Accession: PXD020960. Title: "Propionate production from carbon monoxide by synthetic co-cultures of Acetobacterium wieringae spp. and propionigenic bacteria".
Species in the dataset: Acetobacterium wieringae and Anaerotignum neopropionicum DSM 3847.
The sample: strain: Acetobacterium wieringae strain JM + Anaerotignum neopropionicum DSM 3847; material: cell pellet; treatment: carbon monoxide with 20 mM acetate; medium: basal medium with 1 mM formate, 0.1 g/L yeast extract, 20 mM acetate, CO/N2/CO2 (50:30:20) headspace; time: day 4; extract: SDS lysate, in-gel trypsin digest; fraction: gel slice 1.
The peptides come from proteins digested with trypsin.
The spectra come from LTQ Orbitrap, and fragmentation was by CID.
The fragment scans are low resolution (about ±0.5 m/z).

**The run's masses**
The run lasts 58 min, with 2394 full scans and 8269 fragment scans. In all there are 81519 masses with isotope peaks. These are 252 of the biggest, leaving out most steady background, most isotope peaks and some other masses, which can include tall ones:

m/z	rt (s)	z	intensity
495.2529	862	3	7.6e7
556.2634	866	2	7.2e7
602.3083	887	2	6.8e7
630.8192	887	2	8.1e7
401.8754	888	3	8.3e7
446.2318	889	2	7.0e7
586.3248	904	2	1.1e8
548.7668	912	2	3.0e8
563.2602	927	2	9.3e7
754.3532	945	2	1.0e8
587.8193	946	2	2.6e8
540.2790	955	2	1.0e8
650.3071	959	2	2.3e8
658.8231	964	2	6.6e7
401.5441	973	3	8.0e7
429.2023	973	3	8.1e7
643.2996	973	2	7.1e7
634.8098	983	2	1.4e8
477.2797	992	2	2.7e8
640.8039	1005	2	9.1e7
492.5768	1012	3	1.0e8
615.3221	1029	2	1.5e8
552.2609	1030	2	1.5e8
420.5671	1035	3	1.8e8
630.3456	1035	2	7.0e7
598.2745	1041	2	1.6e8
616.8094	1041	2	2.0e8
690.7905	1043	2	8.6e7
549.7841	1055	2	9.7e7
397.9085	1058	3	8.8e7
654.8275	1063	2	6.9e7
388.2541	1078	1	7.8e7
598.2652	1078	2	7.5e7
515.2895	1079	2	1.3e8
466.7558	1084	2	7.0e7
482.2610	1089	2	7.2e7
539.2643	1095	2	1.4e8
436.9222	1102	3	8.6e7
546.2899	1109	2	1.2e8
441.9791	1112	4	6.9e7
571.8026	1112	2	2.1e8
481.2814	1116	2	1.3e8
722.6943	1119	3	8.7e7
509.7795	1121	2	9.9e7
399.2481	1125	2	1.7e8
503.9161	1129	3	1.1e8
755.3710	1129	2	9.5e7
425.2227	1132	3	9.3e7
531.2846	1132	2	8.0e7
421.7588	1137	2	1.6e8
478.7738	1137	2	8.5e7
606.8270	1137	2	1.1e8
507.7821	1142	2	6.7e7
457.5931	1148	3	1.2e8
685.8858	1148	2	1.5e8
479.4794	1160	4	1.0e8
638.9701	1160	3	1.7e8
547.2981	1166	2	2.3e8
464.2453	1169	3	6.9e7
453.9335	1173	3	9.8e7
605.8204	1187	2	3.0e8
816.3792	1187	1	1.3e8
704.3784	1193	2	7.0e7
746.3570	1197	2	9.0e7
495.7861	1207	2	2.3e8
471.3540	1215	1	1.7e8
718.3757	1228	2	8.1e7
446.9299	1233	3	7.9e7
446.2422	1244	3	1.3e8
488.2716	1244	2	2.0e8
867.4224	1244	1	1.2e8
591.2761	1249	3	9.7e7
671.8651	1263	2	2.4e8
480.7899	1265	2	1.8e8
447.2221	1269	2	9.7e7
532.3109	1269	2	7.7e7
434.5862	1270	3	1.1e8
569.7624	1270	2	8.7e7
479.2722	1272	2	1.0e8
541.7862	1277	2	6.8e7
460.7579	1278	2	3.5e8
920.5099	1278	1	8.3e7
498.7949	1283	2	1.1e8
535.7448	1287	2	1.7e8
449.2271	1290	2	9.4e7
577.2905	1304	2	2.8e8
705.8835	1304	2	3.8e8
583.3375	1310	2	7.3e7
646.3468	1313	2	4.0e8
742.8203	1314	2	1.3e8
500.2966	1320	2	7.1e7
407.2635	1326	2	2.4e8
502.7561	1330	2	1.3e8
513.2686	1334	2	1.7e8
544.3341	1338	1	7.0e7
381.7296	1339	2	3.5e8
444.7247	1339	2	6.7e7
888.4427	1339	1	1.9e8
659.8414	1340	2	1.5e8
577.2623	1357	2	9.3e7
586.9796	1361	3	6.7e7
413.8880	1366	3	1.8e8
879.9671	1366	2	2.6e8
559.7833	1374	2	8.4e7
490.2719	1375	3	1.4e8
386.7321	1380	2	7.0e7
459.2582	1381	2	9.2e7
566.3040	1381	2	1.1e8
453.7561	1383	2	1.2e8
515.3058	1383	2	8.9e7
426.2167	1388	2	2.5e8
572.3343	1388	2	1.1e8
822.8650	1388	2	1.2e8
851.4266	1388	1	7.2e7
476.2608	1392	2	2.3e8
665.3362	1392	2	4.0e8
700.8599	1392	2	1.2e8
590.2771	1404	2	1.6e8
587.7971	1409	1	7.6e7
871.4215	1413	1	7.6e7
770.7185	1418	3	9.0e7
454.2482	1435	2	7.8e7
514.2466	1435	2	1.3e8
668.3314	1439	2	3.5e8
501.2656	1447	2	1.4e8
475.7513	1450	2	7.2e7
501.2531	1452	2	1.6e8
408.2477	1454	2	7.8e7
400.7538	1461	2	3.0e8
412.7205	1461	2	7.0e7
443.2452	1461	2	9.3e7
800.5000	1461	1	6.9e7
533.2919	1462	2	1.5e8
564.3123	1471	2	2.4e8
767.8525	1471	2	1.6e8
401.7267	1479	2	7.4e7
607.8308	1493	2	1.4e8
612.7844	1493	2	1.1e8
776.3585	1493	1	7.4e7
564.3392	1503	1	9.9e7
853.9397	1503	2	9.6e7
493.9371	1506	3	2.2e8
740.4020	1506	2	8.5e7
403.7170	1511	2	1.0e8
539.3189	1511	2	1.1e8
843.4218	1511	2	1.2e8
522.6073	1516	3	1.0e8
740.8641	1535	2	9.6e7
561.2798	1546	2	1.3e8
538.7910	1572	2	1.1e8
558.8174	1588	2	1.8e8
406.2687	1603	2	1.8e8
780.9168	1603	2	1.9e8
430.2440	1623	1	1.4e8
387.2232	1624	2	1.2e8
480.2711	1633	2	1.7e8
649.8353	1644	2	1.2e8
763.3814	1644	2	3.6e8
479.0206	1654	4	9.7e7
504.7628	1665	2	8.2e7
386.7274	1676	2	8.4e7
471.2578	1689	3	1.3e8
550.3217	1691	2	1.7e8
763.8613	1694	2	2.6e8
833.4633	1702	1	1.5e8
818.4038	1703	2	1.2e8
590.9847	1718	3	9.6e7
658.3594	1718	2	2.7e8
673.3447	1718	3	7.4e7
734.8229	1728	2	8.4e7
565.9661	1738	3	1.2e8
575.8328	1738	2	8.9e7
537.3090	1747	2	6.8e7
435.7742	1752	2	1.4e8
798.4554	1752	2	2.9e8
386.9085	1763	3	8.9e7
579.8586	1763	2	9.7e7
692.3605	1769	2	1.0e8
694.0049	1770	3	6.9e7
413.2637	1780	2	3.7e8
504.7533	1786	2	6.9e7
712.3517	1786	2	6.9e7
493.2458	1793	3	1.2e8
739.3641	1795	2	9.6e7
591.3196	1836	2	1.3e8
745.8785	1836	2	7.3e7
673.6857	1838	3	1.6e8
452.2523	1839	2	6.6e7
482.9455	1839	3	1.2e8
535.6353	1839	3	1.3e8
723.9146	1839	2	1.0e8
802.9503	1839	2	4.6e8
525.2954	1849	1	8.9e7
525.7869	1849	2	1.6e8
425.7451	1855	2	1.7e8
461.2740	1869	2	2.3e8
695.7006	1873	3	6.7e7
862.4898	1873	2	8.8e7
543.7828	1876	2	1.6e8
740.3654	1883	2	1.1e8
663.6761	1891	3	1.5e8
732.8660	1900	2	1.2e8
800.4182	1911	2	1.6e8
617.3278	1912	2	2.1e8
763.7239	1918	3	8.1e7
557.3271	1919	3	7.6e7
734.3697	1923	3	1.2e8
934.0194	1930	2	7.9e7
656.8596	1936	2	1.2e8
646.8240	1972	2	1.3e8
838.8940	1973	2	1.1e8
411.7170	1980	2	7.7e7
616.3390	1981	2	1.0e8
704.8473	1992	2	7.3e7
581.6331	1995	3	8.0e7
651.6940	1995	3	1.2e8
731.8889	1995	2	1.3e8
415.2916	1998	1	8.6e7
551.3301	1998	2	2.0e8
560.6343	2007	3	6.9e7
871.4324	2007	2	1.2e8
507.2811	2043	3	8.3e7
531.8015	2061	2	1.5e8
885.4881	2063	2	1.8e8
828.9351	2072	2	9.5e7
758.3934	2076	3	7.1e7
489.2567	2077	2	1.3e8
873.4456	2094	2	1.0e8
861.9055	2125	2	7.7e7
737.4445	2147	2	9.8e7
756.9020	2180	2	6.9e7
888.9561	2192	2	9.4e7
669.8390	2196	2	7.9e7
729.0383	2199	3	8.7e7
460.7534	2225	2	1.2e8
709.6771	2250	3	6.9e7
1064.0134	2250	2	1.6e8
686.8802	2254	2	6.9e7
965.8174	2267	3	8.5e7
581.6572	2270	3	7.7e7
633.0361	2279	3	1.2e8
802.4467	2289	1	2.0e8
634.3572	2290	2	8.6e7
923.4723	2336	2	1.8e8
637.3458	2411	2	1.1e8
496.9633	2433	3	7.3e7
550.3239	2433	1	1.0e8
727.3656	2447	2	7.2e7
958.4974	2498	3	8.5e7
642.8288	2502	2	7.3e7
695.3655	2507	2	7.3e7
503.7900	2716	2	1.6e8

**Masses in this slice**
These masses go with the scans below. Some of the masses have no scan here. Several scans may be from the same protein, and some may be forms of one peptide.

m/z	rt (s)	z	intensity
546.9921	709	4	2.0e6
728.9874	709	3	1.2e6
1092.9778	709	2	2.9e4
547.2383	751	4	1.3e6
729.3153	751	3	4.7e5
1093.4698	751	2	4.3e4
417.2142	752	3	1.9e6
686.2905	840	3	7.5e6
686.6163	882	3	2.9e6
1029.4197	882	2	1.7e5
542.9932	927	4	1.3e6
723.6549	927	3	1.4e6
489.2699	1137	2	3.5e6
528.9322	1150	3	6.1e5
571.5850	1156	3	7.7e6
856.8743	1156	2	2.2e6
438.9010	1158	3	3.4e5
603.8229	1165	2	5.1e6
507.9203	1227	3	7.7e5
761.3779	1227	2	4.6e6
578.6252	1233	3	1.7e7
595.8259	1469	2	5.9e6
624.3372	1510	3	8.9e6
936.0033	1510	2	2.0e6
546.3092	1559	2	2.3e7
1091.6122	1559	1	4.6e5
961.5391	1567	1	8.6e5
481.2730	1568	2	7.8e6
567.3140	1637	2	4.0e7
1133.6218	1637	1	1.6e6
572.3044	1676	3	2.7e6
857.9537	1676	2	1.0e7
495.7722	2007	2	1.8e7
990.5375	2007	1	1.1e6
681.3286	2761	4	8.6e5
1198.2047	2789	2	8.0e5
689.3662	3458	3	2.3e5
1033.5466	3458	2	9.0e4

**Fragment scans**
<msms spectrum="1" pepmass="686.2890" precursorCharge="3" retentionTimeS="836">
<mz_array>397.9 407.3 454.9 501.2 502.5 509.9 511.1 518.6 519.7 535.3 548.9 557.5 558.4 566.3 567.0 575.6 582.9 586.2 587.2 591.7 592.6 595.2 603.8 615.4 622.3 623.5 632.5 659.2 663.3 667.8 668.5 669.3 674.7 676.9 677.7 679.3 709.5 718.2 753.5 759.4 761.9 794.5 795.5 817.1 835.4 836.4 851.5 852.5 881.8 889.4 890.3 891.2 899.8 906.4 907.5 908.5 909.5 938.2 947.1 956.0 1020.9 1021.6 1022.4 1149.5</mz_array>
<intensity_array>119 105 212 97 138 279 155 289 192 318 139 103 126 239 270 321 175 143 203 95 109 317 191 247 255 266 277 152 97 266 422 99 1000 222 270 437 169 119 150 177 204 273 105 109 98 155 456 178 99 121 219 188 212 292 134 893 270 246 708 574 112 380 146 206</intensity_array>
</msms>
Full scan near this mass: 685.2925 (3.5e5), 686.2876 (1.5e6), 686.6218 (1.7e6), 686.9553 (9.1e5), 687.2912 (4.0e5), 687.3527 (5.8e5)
Assignments:
- 407.3: y3
- 535.3: y4
- 622.3: y5
- 679.3: y6
- 794.5: y7
- 397.9: y7(2+)
- 851.5: y8
- 908.5: y9
- 454.9: y9(2+)
- 587.2: b6
- 759.4: b8
- 906.4: b9
- 1021.6: b10
- 1149.5: b11
- 575.6: b11(2+)
- 603.8: b12(2+)
- 632.5: b13(2+)
- 718.2: b15(2+)
- 761.9: b16(2+)
- 956.0: b19(2+)
- 889.4: b9-17
- 947.1: b19-18(2+)
- 795.5: y7 13C
- 852.5: y8 13C
- 909.5: y9 13C
- 1022.4: b10 13C
Top hit: KDGNGDGDFDQGGDGSQM(ox)IK
Assignment confidence: 99%
Could also be: nothing close

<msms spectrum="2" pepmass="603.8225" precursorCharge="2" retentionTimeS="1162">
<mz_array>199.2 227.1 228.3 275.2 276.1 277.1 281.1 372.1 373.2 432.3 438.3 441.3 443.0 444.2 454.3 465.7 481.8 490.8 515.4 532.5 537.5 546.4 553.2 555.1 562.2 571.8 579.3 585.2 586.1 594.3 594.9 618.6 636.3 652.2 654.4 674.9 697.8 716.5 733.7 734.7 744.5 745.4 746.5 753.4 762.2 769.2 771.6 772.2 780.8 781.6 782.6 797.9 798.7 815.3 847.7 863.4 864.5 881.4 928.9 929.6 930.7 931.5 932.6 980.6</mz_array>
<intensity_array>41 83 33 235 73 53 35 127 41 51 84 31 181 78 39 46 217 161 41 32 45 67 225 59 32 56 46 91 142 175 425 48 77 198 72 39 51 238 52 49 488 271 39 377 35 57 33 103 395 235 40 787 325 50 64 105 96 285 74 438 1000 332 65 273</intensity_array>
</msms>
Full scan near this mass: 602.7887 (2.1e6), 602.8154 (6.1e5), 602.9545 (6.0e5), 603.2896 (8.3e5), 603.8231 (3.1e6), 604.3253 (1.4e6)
Assignments:
- 438.3: y4
- 553.2: y5
- 652.2: y6
- 753.4: y7
- 881.4: y8
- 441.3: y8(2+)
- 980.6: y9
- 490.8: y9(2+)
- 227.1: b2
- 454.3: b4
- 654.4: b6
- 863.4: y8-18
- 481.8: y9-18(2+)
- 199.2: a2
- 594.9: parent-18(2+)
Top hit: LLVQTVDGM(ox)SK
Assignment confidence: 99%
Could also be: nothing close

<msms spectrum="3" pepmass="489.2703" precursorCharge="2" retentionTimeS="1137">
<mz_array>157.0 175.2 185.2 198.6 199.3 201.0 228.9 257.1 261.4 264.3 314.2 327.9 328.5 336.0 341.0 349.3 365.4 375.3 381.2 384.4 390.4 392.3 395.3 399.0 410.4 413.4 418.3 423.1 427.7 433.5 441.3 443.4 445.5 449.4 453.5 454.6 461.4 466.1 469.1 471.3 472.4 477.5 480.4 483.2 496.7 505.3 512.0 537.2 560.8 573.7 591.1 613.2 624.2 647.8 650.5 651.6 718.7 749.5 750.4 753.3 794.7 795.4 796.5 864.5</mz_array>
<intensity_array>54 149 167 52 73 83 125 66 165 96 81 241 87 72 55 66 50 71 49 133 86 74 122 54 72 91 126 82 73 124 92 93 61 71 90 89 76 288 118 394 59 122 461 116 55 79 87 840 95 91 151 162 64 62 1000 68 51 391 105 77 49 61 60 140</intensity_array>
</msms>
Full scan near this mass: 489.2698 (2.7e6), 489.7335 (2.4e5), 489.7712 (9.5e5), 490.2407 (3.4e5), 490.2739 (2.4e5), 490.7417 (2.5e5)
Assignments:
- 466.1: y4
- 537.2: y5
- 650.5: y6
- 749.5: y7
- 375.3: y7(2+)
- 864.5: y8
- 228.9: b2
- 327.9: b3
- 441.3: b4
- 613.2: b6
- 423.1: b4-18
- 201.0: a2
- 480.4: parent-18(2+)
- 651.6: y6 13C
- 750.4: y7 13C
Top hit: IDVIATAM(ox)K
Assignment confidence: 99%
Could also be: nothing close

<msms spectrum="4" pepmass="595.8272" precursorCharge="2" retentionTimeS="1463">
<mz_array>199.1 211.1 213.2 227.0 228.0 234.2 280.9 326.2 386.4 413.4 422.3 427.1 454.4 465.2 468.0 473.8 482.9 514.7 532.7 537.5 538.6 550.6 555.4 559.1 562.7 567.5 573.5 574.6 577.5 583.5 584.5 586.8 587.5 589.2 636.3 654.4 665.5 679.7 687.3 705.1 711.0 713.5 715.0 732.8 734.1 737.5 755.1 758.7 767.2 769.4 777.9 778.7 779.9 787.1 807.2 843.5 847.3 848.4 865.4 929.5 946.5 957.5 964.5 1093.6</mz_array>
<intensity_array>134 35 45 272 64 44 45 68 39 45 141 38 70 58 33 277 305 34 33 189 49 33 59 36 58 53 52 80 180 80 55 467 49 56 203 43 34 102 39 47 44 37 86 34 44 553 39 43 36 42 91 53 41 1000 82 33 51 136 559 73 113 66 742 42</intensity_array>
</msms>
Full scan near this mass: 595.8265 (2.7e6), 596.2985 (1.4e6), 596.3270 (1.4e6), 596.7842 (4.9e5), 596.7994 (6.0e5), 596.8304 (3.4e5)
Against scan 2, this peptide measures about 15.99 Da lighter. The peaks in common include that scan's b2, b4 and b6. Moved by the same mass: scan 2's y4 to 422.3, y6 to 636.3, y7 to 737.5, y8 to 865.4, y9 to 964.5.
Assignments:
- 234.2: y2
- 422.3: y4
- 636.3: y6
- 737.5: y7
- 865.4: y8
- 964.5: y9
- 482.9: y9(2+)
- 227.0: b2
- 326.2: b3
- 454.4: b4
- 555.4: b5
- 654.4: b6
- 769.4: b7
- 957.5: b9
- 847.3: y8-18
- 848.4: y8-17
- 946.5: y9-18
- 473.8: y9-18(2+)
- 199.1: a2
- 929.5: a9
- 537.5: b5-18 or y5
- 586.8: parent-18(2+)
Top hit: LLVQTVDGMSK
Assignment confidence: 99%
Could also be: nothing close

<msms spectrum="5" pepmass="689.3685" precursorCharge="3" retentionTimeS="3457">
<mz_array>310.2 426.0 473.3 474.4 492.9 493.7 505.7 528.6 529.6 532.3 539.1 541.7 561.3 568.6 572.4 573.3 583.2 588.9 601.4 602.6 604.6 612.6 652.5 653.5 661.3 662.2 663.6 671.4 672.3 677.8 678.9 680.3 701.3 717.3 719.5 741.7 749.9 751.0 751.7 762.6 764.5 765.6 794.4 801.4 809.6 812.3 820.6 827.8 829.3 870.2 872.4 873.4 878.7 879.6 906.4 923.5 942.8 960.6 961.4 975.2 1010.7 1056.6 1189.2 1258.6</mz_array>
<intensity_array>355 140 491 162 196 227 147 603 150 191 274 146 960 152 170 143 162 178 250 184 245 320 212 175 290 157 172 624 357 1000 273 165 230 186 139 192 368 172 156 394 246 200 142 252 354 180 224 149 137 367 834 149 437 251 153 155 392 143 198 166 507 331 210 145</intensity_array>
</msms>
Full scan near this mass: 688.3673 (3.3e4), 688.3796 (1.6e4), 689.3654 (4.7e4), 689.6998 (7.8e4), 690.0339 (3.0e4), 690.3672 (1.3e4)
Assignments:
- 310.2: y2
- 809.6: y7
- 923.5: y8
- 1010.7: y9
- 505.7: y9(2+)
- 541.7: y10(2+)
- 764.5: y14(2+)
- 652.5: b6
- 872.4: b8
- 493.7: b9(2+)
- 1056.6: b10
- 528.6: b10(2+)
- 572.4: b11(2+)
- 801.4: b15(2+)
- 829.3: b16(2+)
- 960.6: b18(2+)
- 870.2: b17-18(2+)
- 873.4: b8 13C
Top hit: DPVNILGYIASNIETGVYK
Assignment confidence: 99%
Could also be: nothing close

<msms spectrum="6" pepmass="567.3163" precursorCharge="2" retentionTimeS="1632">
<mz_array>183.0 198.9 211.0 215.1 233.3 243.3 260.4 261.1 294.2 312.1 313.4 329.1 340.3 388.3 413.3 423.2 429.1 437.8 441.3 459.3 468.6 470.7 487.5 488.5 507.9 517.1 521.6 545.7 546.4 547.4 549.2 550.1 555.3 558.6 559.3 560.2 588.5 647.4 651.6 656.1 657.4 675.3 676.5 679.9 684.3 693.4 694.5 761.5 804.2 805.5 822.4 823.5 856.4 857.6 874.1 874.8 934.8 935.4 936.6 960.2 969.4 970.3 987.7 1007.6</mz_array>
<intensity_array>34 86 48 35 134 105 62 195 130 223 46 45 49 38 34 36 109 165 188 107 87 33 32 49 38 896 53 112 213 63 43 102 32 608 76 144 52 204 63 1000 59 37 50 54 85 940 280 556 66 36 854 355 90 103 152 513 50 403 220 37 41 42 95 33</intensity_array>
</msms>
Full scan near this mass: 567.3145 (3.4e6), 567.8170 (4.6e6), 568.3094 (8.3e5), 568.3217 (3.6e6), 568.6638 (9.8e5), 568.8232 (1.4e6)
Assignments:
- 388.3: y4
- 459.3: y5
- 546.4: y6
- 693.4: y7
- 822.4: y8
- 935.4: y9
- 468.6: y9(2+)
- 517.1: y10(2+)
- 198.9: b2
- 312.1: b3
- 441.3: b4
- 987.7: b10
- 243.3: y2-17
- 676.5: y7-17
- 805.5: y8-17
- 294.2: b3-18
- 423.2: b4-18
- 856.4: b9-18
- 969.4: b10-18
- 413.3: a4
- 560.2: a5
- 647.4: a6
- 558.6: parent-18(2+)
- 547.4: y6 13C
- 694.5: y7 13C
- 823.5: y8 13C
- 936.6: y9 13C
Top hit: TPIEFSAGAIK
Assignment confidence: 99%
Could also be: nothing close

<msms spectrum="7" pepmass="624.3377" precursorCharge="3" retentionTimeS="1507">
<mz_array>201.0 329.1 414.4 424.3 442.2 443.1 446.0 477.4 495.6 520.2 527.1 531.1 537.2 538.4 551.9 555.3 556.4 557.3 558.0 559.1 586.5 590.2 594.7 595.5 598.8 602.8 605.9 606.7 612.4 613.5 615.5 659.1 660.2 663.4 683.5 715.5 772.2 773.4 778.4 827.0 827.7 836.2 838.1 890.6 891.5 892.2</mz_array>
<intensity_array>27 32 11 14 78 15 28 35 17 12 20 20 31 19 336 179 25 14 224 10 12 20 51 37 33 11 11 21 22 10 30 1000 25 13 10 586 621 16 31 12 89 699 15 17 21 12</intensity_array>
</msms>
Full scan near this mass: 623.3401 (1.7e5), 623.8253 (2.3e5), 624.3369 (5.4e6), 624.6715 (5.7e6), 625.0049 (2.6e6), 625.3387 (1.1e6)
Assignments:
- 594.7: y11(2+)
- 659.1: y13(2+)
- 715.5: y14(2+)
- 772.2: y15(2+)
- 836.2: y16(2+)
- 558.0: y16(3+)
- 201.0: b2
- 329.1: b3
- 442.2: b4
- 555.3: b5
- 612.4: b6
- 827.7: y16-17(2+)
- 443.1: b4 13C
- 556.4: b5 13C
- 613.5: b6 13C
Top hit: SLQILGAQAVGQDGTEKR
Assignment confidence: 99%
Could also be: nothing close

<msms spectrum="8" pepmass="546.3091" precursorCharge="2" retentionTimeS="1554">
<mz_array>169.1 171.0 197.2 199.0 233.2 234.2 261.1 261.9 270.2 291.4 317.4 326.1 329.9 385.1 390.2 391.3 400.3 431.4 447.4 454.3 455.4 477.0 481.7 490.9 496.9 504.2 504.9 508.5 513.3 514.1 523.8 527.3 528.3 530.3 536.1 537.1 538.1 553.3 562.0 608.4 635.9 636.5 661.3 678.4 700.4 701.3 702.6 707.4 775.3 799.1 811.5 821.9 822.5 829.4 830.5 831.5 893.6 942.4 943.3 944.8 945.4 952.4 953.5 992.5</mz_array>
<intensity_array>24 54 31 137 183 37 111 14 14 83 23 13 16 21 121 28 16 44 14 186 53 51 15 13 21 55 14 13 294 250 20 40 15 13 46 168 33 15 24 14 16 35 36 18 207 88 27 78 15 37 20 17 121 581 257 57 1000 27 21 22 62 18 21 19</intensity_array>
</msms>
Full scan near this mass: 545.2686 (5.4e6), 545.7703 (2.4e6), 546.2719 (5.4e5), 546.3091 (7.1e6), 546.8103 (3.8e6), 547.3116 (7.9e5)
Assignments:
- 317.4: y3
- 431.4: y4
- 707.4: y6
- 822.5: y7
- 893.6: y8
- 496.9: y9(2+)
- 199.0: b2
- 385.1: b4
- 661.3: b6
- 945.4: b9
- 527.3: y5-17
- 537.1: parent-18(2+)
- 528.3: y5-17 13C
Top hit: VVADYINGIK
Assignment confidence: 99%
Could also be: nothing close

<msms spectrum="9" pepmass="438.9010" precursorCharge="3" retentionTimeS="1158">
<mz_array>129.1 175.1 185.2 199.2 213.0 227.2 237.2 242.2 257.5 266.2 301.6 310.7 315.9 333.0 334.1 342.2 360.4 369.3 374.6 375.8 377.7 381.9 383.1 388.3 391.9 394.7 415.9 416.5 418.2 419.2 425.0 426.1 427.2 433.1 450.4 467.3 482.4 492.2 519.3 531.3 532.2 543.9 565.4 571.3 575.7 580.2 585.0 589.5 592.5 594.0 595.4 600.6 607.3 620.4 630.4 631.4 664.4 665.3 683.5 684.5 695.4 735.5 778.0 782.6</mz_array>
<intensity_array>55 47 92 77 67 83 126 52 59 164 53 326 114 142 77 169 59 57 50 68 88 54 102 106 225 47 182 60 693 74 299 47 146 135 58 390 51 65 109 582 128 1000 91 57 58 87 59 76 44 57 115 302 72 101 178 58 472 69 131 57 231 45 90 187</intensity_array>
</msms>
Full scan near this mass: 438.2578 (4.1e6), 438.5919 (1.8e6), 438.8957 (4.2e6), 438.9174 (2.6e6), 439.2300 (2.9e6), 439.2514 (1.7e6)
Assignments:
- 388.3: y3
- 519.3: y4
- 620.4: y5
- 310.7: y5(2+)
- 735.5: y6
- 425.0: y7(2+)
- 482.4: y8(2+)
- 589.5: y10(2+)
- 237.2: b2
- 467.3: b4
- 580.2: b5
- 695.4: b6
- 585.0: b10(2+)
- 433.1: parent-18(3+)
Top hit: HVDDLDTMIKK
Assignment confidence: 90%
Could also be: nothing close

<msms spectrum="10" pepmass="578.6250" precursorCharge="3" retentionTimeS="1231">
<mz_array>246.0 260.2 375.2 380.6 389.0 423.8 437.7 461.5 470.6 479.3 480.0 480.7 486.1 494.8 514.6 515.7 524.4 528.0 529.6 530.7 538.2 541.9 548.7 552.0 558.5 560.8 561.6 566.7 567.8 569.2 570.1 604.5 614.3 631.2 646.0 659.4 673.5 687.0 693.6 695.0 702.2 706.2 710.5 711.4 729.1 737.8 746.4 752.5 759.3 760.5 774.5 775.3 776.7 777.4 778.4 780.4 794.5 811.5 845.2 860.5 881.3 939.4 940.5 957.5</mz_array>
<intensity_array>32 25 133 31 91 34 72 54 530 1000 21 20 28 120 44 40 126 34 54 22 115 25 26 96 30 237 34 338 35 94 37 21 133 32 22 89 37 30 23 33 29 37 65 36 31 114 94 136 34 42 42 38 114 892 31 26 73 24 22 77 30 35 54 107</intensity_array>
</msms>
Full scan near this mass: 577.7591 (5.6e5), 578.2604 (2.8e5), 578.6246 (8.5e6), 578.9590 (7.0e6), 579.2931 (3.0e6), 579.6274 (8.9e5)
Assignments:
- 260.2: y2
- 558.5: y5
- 659.4: y6
- 746.4: y7
- 860.5: y8
- 957.5: y9
- 479.3: y9(2+)
- 560.8: y10(2+)
- 614.3: b6
- 777.4: b7
- 437.7: b8(2+)
- 494.8: b9(2+)
- 538.2: b10(2+)
- 737.8: b14(2+)
- 794.5: b15(2+)
- 552.0: y10-18(2+)
- 759.3: b7-18
- 778.4: b7 13C
Top hit: ANHAGYYPNSTNIALK
Assignment confidence: 99%
Could also be: nothing close

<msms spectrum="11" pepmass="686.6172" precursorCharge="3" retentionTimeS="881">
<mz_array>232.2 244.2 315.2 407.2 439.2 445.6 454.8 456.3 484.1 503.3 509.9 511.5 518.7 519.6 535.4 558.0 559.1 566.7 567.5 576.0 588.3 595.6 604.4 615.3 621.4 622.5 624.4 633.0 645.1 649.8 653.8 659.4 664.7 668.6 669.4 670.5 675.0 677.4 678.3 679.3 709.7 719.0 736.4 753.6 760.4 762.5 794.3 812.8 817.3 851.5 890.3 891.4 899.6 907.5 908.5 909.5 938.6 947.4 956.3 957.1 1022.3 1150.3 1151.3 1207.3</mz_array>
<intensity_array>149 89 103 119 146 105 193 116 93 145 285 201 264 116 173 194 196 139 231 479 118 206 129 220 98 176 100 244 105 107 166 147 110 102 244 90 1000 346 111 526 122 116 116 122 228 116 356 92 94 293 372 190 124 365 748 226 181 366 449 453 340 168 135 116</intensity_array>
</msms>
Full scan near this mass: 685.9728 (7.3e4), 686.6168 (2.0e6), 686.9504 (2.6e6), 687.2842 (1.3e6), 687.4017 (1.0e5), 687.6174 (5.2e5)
Against scan 1, this peptide measures about 0.98 Da heavier. The peaks in common include that scan's b19(2+), y3, y4, y5, y6, y7, y8 and y9.
Assignments:
- 407.2: y3
- 535.4: y4
- 622.5: y5
- 679.3: y6
- 794.3: y7
- 851.5: y8
- 908.5: y9
- 518.7: y10(2+)
- 649.8: y12(2+)
- 244.2: b2
- 588.3: b6
- 645.1: b7
- 760.4: b8
- 907.5: b9
- 1022.3: b10
- 1150.3: b11
- 576.0: b11(2+)
- 1207.3: b12
- 633.0: b13(2+)
- 719.0: b15(2+)
- 762.5: b16(2+)
- 956.3: b19(2+)
- 456.3: b5-17
- 753.6: b16-18(2+)
- 947.4: b19-18(2+)
- 604.4: b12(2+) or y5-18
- 909.5: y9 13C
- 1151.3: b11 13C
Top hit: KDGN(deam)GDGDFDQGGDGSQM(ox)IK
Assignment confidence: 90%
Could also be: nothing close

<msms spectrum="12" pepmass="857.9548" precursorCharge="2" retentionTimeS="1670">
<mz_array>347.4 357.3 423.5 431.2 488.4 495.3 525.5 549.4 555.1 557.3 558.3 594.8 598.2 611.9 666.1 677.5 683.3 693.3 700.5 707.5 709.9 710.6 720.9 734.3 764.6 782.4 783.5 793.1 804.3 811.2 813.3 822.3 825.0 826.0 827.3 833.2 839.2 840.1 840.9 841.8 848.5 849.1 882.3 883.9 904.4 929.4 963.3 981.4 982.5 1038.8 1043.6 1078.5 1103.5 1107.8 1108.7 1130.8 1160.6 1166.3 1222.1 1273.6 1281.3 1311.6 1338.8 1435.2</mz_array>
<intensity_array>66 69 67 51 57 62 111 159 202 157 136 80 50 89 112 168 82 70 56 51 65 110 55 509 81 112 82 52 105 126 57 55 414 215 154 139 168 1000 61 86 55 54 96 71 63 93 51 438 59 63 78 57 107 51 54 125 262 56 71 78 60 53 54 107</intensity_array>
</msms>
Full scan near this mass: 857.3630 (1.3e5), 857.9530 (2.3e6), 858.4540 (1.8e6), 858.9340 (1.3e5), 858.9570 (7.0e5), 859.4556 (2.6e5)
Assignments:
- 734.3: y7
- 833.2: y8
- 904.4: y9
- 1103.5: y11
- 1160.6: y12
- 1273.6: y13
- 555.1: b5
- 683.3: b7
- 811.2: b8
- 882.3: b9
- 981.4: b10
- 982.5: b10 13C
Top hit: SLQILGAQAVGQDGTEK
Assignment confidence: 99%
Could also be: nothing close

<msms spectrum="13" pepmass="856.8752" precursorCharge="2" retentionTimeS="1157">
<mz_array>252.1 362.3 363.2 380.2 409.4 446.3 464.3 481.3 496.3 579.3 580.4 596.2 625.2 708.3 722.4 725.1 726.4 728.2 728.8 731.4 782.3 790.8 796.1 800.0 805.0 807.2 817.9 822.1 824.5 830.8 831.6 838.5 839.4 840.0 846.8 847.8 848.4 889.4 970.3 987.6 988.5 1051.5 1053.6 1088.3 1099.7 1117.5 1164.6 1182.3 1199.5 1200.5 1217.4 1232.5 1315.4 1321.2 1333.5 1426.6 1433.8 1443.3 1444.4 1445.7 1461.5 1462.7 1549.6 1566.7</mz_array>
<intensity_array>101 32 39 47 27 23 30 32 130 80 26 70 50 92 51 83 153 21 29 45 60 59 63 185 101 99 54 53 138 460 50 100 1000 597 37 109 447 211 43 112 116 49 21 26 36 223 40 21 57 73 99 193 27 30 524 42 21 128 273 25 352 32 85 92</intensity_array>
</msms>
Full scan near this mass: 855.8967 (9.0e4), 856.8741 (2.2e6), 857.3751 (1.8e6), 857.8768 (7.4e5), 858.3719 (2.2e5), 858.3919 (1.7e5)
Assignments:
- 409.4: y3
- 496.3: y4
- 625.2: y5
- 726.4: y6
- 889.4: y7
- 988.5: y8
- 1117.5: y9
- 1232.5: y10
- 1333.5: y11
- 1461.5: y12
- 731.4: y12(2+)
- 800.0: y13(2+)
- 252.1: b2
- 380.2: b3
- 481.3: b4
- 596.2: b5
- 725.1: b6
- 824.5: b7
- 987.6: b8
- 1088.3: b9
- 1217.4: b10
- 1566.7: b13
- 1099.7: y9-18
- 362.3: b3-18
- 363.2: b3-17
- 464.3: b4-17
- 579.3: b5-17
- 807.2: b7-17
- 1199.5: b10-18
- 1200.5: b10-17
- 1549.6: b13-17
- 708.3: b6-17 or y6-18
- 847.8: parent-18(2+)
- 580.4: b5-17 13C
- 1462.7: y12 13C
Top hit: NHQTDEVYTESFDK
Assignment confidence: 99%
Could also be: nothing close

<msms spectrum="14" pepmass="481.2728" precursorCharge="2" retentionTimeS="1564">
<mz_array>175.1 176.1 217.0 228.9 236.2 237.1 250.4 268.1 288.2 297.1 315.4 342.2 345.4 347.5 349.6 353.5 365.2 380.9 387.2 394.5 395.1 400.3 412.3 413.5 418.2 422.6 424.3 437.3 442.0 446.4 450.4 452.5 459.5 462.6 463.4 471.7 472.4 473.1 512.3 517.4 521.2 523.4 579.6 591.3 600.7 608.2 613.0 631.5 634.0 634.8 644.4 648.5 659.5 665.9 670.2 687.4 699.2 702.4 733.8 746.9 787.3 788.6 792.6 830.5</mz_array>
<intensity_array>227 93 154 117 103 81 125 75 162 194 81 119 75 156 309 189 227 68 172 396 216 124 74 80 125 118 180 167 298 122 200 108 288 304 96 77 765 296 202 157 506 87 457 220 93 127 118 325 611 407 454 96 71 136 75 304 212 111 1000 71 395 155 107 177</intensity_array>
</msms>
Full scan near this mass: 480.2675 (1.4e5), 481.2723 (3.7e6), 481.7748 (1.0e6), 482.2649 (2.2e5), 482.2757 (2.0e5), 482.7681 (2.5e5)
Against scan 3, the neutral mass is about 16.00 Da lighter. Shifted by that mass: scan 3's y4 to 450.4, y5 to 521.2, y7 to 733.8.
Assignments:
- 349.6: y3
- 450.4: y4
- 521.2: y5
- 733.8: y7
- 512.3: b5
- 472.4: parent-18(2+)
Top hit: IDVIATAMK
Assignment confidence: 98%
Could also be: nothing close

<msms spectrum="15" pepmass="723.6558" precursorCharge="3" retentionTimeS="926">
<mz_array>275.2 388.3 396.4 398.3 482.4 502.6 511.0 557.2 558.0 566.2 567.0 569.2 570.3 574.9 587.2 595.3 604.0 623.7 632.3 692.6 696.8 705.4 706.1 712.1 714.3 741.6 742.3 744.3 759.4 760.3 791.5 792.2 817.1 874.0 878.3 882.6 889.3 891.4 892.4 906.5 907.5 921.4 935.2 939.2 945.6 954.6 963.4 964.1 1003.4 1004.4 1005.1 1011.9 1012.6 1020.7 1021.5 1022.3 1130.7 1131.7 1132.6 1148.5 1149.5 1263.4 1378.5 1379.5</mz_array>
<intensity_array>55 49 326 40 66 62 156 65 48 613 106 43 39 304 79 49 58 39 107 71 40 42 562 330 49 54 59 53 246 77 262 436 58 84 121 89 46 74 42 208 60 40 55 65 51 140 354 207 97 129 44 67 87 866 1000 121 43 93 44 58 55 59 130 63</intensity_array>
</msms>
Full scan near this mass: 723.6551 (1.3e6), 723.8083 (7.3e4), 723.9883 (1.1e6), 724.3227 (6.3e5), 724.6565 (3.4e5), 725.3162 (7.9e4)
Compared with scan 1, the neutral mass is about 112.10 Da heavier. The peaks in common include that scan's b6, b8, b10, b11 and b12(2+). Moved by the same mass, divided by the ion's charge: that scan's y6 to 791.5 (y7 here), y7 to 906.5 (y8 here), y9(2+) to 511.0 (y10(2+) here).
Assignments:
- 275.2: y2
- 388.3: y3
- 791.5: y7
- 396.4: y7(2+)
- 906.5: y8
- 482.4: y9(2+)
- 511.0: y10(2+)
- 1148.5: y11
- 574.9: y11(2+)
- 706.1: y13(2+)
- 792.2: y15(2+)
- 878.3: y17(2+)
- 935.2: y18(2+)
- 963.4: y19(2+)
- 587.2: b6
- 759.4: b8
- 1021.5: b10
- 1149.5: b11
- 604.0: b12(2+)
- 1378.5: b14
- 891.4: b18(2+)
- 696.8: y13-18(2+)
- 954.6: y19-18(2+)
- 398.3: b4-17
- 569.2: b6-18
- 742.3: b8-17
- 889.3: b9-17
- 1004.4: b10-17
- 882.6: b18-18(2+)
- 632.3: b13(2+) or y12(2+)
- 1020.7: y10 or y20(2+)
- 760.3: b8 13C
- 907.5: y8 13C
- 1022.3: b10 13C
- 1379.5: b14 13C
Top hit: KDGNGDGDFDQGGDGSQMIKK
Assignment confidence: 99%
Could also be: nothing close

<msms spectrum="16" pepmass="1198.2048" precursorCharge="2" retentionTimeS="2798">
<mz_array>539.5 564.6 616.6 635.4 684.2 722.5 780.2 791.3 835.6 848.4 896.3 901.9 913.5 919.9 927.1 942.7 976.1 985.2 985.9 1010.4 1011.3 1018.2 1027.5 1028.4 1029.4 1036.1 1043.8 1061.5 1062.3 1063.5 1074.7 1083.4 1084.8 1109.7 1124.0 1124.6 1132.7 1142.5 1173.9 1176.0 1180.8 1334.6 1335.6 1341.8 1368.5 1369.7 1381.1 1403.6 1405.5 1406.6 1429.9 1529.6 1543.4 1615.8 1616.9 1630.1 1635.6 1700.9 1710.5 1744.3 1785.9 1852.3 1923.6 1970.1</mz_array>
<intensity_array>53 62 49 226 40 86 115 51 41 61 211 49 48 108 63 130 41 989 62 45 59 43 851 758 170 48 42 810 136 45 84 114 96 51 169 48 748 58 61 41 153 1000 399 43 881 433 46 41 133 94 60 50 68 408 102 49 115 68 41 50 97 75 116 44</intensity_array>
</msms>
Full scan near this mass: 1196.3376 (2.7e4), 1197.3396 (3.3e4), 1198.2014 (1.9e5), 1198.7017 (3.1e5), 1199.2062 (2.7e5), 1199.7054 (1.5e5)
Assignments:
- 1027.5: y10
- 1334.6: y13
- 1405.5: y14
- 1615.8: y16
- 985.2: y20(2+)
- 780.2: b8
- 1061.5: b11
- 1368.5: b14
- 1635.6: b17
- 1083.4: b22(2+)
- 1010.4: y10-17
- 976.1: y20-18(2+)
- 1132.7: b23(2+) or y23-18(2+)
- 1335.6: y13 13C
- 1369.7: b14 13C
- 1406.6: y14 13C
- 1616.9: y16 13C
Top hit: LILSPGAKPIAPPIPGLSEAQNVL
Assignment confidence: 99%
Could also be: nothing close

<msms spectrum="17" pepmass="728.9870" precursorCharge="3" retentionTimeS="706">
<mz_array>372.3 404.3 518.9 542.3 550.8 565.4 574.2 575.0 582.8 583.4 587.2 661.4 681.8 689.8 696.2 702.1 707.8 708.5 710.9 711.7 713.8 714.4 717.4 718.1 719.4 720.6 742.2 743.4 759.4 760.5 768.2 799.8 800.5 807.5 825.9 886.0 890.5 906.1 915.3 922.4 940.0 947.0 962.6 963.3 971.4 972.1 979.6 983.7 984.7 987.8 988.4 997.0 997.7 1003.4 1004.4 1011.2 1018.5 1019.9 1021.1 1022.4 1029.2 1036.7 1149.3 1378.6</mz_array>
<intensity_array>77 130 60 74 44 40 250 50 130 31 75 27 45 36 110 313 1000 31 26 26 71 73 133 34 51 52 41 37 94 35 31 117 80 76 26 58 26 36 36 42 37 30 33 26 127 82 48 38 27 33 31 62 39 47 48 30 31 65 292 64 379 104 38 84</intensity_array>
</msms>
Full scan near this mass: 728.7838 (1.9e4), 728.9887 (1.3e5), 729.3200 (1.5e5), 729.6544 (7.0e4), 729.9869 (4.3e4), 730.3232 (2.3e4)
Against scan 15, this peptide measures about 15.99 Da heavier. The peaks in common include scan 15's b6, b8 and b14. Moved by the same mass, divided by the ion's charge: that scan's y7 to 807.5, y7(2+) to 404.3, y8 to 922.4, y10(2+) to 518.9, y11(2+) to 582.8.
Assignments:
- 807.5: y7
- 404.3: y7(2+)
- 922.4: y8
- 979.6: y9
- 1036.7: y10
- 518.9: y10(2+)
- 582.8: y11(2+)
- 799.8: y15(2+)
- 886.0: y17(2+)
- 971.4: y19(2+)
- 1029.2: y20(2+)
- 587.2: b6
- 759.4: b8
- 1378.6: b14
- 689.8: b14(2+)
- 825.9: b17(2+)
- 1003.4: b10-18
- 574.2: y11-18(2+) or y11-17(2+)
- 760.5: b8 13C
Top hit: KDGNGDGDFDQGGDGSQM(ox)IKK
Assignment confidence: 99%
Could also be: nothing close

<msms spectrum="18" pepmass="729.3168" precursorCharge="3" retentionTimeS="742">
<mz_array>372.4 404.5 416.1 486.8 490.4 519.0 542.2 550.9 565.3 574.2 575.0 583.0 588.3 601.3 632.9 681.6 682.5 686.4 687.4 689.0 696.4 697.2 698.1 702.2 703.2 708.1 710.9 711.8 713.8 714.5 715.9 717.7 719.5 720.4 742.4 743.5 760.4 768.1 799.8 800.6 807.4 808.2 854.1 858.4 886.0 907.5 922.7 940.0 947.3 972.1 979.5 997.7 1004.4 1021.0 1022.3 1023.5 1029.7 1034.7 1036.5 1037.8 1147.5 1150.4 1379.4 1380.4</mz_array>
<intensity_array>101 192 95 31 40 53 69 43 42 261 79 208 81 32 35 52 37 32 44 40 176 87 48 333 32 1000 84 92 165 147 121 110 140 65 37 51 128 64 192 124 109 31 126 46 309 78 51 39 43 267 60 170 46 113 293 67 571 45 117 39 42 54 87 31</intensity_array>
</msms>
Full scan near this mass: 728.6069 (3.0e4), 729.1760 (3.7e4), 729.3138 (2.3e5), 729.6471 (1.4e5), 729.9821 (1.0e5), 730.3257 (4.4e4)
Relative to scan 17, the neutral mass is about 0.99 Da heavier. The peaks in common include that scan's y7, y7(2+), y9, y10, y11(2+), y15(2+), y17(2+) and y20(2+).
Assignments:
- 807.4: y7
- 404.5: y7(2+)
- 979.5: y9
- 490.4: y9(2+)
- 1036.5: y10
- 583.0: y11(2+)
- 713.8: y13(2+)
- 799.8: y15(2+)
- 886.0: y17(2+)
- 972.1: y19(2+)
- 1029.7: y20(2+)
- 416.1: b4
- 588.3: b6
- 760.4: b8
- 1022.3: b10
- 1150.4: b11
- 632.9: b13(2+)
- 1379.4: b14
- 1004.4: b10-18
- 574.2: y11-17(2+) or y11-18(2+)
- 808.2: y7 13C
- 1380.4: b14 13C
Top hit: KDGN(deam)GDGDFDQGGDGSQM(ox)IKK
Assignment confidence: 95%
Could also be: nothing close

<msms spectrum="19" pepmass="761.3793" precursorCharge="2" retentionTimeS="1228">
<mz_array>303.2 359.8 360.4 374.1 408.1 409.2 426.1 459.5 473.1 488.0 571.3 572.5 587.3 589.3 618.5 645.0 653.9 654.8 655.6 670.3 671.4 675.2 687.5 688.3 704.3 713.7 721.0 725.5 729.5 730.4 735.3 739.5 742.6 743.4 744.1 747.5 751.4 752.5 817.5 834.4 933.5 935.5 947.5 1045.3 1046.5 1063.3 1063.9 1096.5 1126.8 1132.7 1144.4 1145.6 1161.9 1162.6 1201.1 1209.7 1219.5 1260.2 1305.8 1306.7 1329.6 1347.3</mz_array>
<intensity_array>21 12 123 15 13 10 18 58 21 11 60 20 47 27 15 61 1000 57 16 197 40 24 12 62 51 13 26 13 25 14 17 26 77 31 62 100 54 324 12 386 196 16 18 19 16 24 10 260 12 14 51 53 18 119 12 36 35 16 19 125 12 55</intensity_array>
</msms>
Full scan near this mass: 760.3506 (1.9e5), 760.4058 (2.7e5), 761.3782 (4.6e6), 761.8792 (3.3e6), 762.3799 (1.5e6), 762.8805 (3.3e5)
Assignments:
- 303.2: y2
- 360.4: y3
- 459.5: y4
- 587.3: y5
- 747.5: y6
- 834.4: y7
- 933.5: y8
- 1096.5: y9
- 1209.7: y10
- 1306.7: y11
- 653.9: y11(2+)
- 704.3: y12(2+)
- 589.3: b5
- 688.3: b6
- 1162.6: b10
- 1219.5: b11
- 645.0: y11-18(2+)
- 571.3: b5-18
- 670.3: b6-18
- 1145.6: b10-17
- 752.5: parent-18(2+)
Top hit: NTPIYVSC(cam)QVGQR
Assignment confidence: 99%
Could also be: nothing close

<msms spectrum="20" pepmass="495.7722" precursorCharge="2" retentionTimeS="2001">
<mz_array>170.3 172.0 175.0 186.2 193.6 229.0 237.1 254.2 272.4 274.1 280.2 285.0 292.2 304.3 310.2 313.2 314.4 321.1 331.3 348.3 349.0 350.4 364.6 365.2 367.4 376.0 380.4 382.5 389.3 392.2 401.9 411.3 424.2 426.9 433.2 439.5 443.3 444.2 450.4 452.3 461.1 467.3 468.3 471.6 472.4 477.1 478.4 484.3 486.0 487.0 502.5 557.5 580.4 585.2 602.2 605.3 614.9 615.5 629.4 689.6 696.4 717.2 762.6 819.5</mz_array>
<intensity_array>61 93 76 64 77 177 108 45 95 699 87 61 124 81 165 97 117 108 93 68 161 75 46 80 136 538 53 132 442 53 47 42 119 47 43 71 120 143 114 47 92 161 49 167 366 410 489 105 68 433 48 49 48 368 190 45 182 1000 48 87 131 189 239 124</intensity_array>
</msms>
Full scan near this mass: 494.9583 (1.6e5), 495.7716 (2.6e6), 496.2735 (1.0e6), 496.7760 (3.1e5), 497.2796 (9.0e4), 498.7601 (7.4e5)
Assignments:
- 175.0: y1
- 274.1: y2
- 389.3: y3
- 615.5: y5
- 762.6: y6
- 819.5: y7
- 172.0: b2
- 229.0: b3
- 376.0: b4
- 602.2: b6
- 717.2: b7
- 484.3: y4-18
- 487.0: parent-18(2+)
Top hit: NGGFLLDVR
Assignment confidence: 99%
Could also be: nothing close

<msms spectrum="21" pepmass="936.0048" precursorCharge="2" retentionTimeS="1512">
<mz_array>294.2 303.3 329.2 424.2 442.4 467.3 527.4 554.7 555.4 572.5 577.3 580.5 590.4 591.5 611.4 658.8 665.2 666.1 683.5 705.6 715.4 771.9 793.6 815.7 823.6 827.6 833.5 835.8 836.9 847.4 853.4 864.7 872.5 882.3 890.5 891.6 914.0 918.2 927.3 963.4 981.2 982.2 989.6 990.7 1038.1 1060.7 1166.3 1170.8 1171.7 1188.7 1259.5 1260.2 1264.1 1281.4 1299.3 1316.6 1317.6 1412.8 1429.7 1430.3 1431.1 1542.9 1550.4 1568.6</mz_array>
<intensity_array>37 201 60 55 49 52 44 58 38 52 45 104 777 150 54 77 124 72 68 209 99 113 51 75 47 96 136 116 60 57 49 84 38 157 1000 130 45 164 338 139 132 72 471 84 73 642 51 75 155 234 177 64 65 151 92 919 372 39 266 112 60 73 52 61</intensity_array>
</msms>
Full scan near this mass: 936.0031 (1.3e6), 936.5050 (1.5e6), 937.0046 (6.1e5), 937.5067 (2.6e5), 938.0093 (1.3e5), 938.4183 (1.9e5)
Same neutral mass as scan 7, at another charge and at about the same time. Shared peaks include that scan's b3, b4, b5, y13(2+), y14(2+), y15(2+) and y16(2+).
Assignments:
- 303.3: y2
- 590.4: y5
- 705.6: y6
- 833.5: y7
- 890.5: y8
- 989.6: y9
- 1060.7: y10
- 1188.7: y11
- 1259.5: y12
- 1316.6: y13
- 658.8: y13(2+)
- 1429.7: y14
- 715.4: y14(2+)
- 1542.9: y15
- 771.9: y15(2+)
- 835.8: y16(2+)
- 329.2: b3
- 442.4: b4
- 555.4: b5
- 683.5: b7
- 882.3: b9
- 1568.6: b16
- 872.5: y8-18
- 1170.8: y11-18
- 1171.7: y11-17
- 1412.8: y14-17
- 424.2: b4-18
- 793.6: b8-18
- 864.7: b9-18
- 527.4: a5
- 927.3: parent-18(2+)
- 591.5: y5 13C
- 891.6: y8 13C
- 990.7: y9 13C
- 1317.6: y13 13C
Top hit: SLQILGAQAVGQDGTEKR
Assignment confidence: 99%
Could also be: nothing close

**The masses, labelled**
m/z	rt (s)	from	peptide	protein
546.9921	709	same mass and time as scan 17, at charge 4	KDGNGDGDFDQGGDGSQM(ox)IKK	Pyridine nucleotide-disulfide oxidoreductase (A0A5D0WR22)
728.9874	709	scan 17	KDGNGDGDFDQGGDGSQM(ox)IKK	Pyridine nucleotide-disulfide oxidoreductase (A0A5D0WR22)
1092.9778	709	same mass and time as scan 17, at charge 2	KDGNGDGDFDQGGDGSQM(ox)IKK	Pyridine nucleotide-disulfide oxidoreductase (A0A5D0WR22)
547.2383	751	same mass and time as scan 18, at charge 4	KDGN(deam)GDGDFDQGGDGSQM(ox)IKK	Pyridine nucleotide-disulfide oxidoreductase (A0A5D0WR22)
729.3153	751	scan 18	KDGN(deam)GDGDFDQGGDGSQM(ox)IKK	Pyridine nucleotide-disulfide oxidoreductase (A0A5D0WR22)
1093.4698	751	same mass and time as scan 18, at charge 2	KDGN(deam)GDGDFDQGGDGSQM(ox)IKK	Pyridine nucleotide-disulfide oxidoreductase (A0A5D0WR22)
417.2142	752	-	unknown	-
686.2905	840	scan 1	KDGNGDGDFDQGGDGSQM(ox)IK	Pyridine nucleotide-disulfide oxidoreductase (A0A5D0WR22)
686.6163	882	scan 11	KDGN(deam)GDGDFDQGGDGSQM(ox)IK	Pyridine nucleotide-disulfide oxidoreductase (A0A5D0WR22)
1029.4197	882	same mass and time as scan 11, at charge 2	KDGN(deam)GDGDFDQGGDGSQM(ox)IK	Pyridine nucleotide-disulfide oxidoreductase (A0A5D0WR22)
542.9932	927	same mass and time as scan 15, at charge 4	KDGNGDGDFDQGGDGSQMIKK	Pyridine nucleotide-disulfide oxidoreductase (A0A5D0WR22)
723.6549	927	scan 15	KDGNGDGDFDQGGDGSQMIKK	Pyridine nucleotide-disulfide oxidoreductase (A0A5D0WR22)
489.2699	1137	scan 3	IDVIATAM(ox)K	Pyridine nucleotide-disulfide oxidoreductase (A0A5D0WR22)
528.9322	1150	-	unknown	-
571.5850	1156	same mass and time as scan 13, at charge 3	NHQTDEVYTESFDK	Pyridine nucleotide-disulfide oxidoreductase (A0A5D0WR22)
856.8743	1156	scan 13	NHQTDEVYTESFDK	Pyridine nucleotide-disulfide oxidoreductase (A0A5D0WR22)
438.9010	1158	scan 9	HVDDLDTMIKK	Pyridine nucleotide-disulfide oxidoreductase (A0A5D0WR22)
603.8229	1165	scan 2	LLVQTVDGM(ox)SK	Pyridine nucleotide-disulfide oxidoreductase (A0A5D0WR22)
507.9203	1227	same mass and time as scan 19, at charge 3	NTPIYVSC(cam)QVGQR	Pyridine nucleotide-disulfide oxidoreductase (A0A5D0WR22)
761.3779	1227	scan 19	NTPIYVSC(cam)QVGQR	Pyridine nucleotide-disulfide oxidoreductase (A0A5D0WR22)
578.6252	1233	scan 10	ANHAGYYPNSTNIALK	Pyridine nucleotide-disulfide oxidoreductase (A0A5D0WR22)
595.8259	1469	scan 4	LLVQTVDGMSK	Pyridine nucleotide-disulfide oxidoreductase (A0A5D0WR22)
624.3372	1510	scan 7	SLQILGAQAVGQDGTEKR	Pyridine nucleotide-disulfide oxidoreductase (A0A5D0WR22)
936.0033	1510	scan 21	SLQILGAQAVGQDGTEKR	Pyridine nucleotide-disulfide oxidoreductase (A0A5D0WR22)
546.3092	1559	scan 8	VVADYINGIK	Pyridine nucleotide-disulfide oxidoreductase (A0A5D0WR22)
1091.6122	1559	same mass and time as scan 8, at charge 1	VVADYINGIK	Pyridine nucleotide-disulfide oxidoreductase (A0A5D0WR22)
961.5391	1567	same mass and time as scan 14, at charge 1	IDVIATAMK	Pyridine nucleotide-disulfide oxidoreductase (A0A5D0WR22)
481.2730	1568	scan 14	IDVIATAMK	Pyridine nucleotide-disulfide oxidoreductase (A0A5D0WR22)
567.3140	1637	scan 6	TPIEFSAGAIK	Pyridine nucleotide-disulfide oxidoreductase (A0A5D0WR22)
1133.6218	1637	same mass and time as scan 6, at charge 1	TPIEFSAGAIK	Pyridine nucleotide-disulfide oxidoreductase (A0A5D0WR22)
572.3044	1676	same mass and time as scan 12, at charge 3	SLQILGAQAVGQDGTEK	Pyridine nucleotide-disulfide oxidoreductase (A0A5D0WR22)
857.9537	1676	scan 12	SLQILGAQAVGQDGTEK	Pyridine nucleotide-disulfide oxidoreductase (A0A5D0WR22)
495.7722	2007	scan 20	NGGFLLDVR	Pyridine nucleotide-disulfide oxidoreductase (A0A5D0WR22)
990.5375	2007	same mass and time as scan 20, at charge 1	NGGFLLDVR	Pyridine nucleotide-disulfide oxidoreductase (A0A5D0WR22)
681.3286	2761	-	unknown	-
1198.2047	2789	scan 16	LILSPGAKPIAPPIPGLSEAQNVL	Pyridine nucleotide-disulfide oxidoreductase (A0A5D0WR22)
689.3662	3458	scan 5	DPVNILGYIASNIETGVYK	Pyridine nucleotide-disulfide oxidoreductase (A0A5D0WR22)
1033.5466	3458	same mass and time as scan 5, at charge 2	DPVNILGYIASNIETGVYK	Pyridine nucleotide-disulfide oxidoreductase (A0A5D0WR22)

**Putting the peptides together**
- Scans 1, 2, 3, 4, 5, 6, 7, 8, 9, 10, 11, 12, 13, 14, 15, 16, 17, 18, 19, 20 and 21: 15 peptides of Pyridine nucleotide-disulfide oxidoreductase (FXB42_05925, A0A5D0WR22). These scans cover residues 59-69, 95-132, 317-326, 370-385, 392-418, 442-460, 473-492, 514-526, 573-593 and 773-783 of its 833 residues.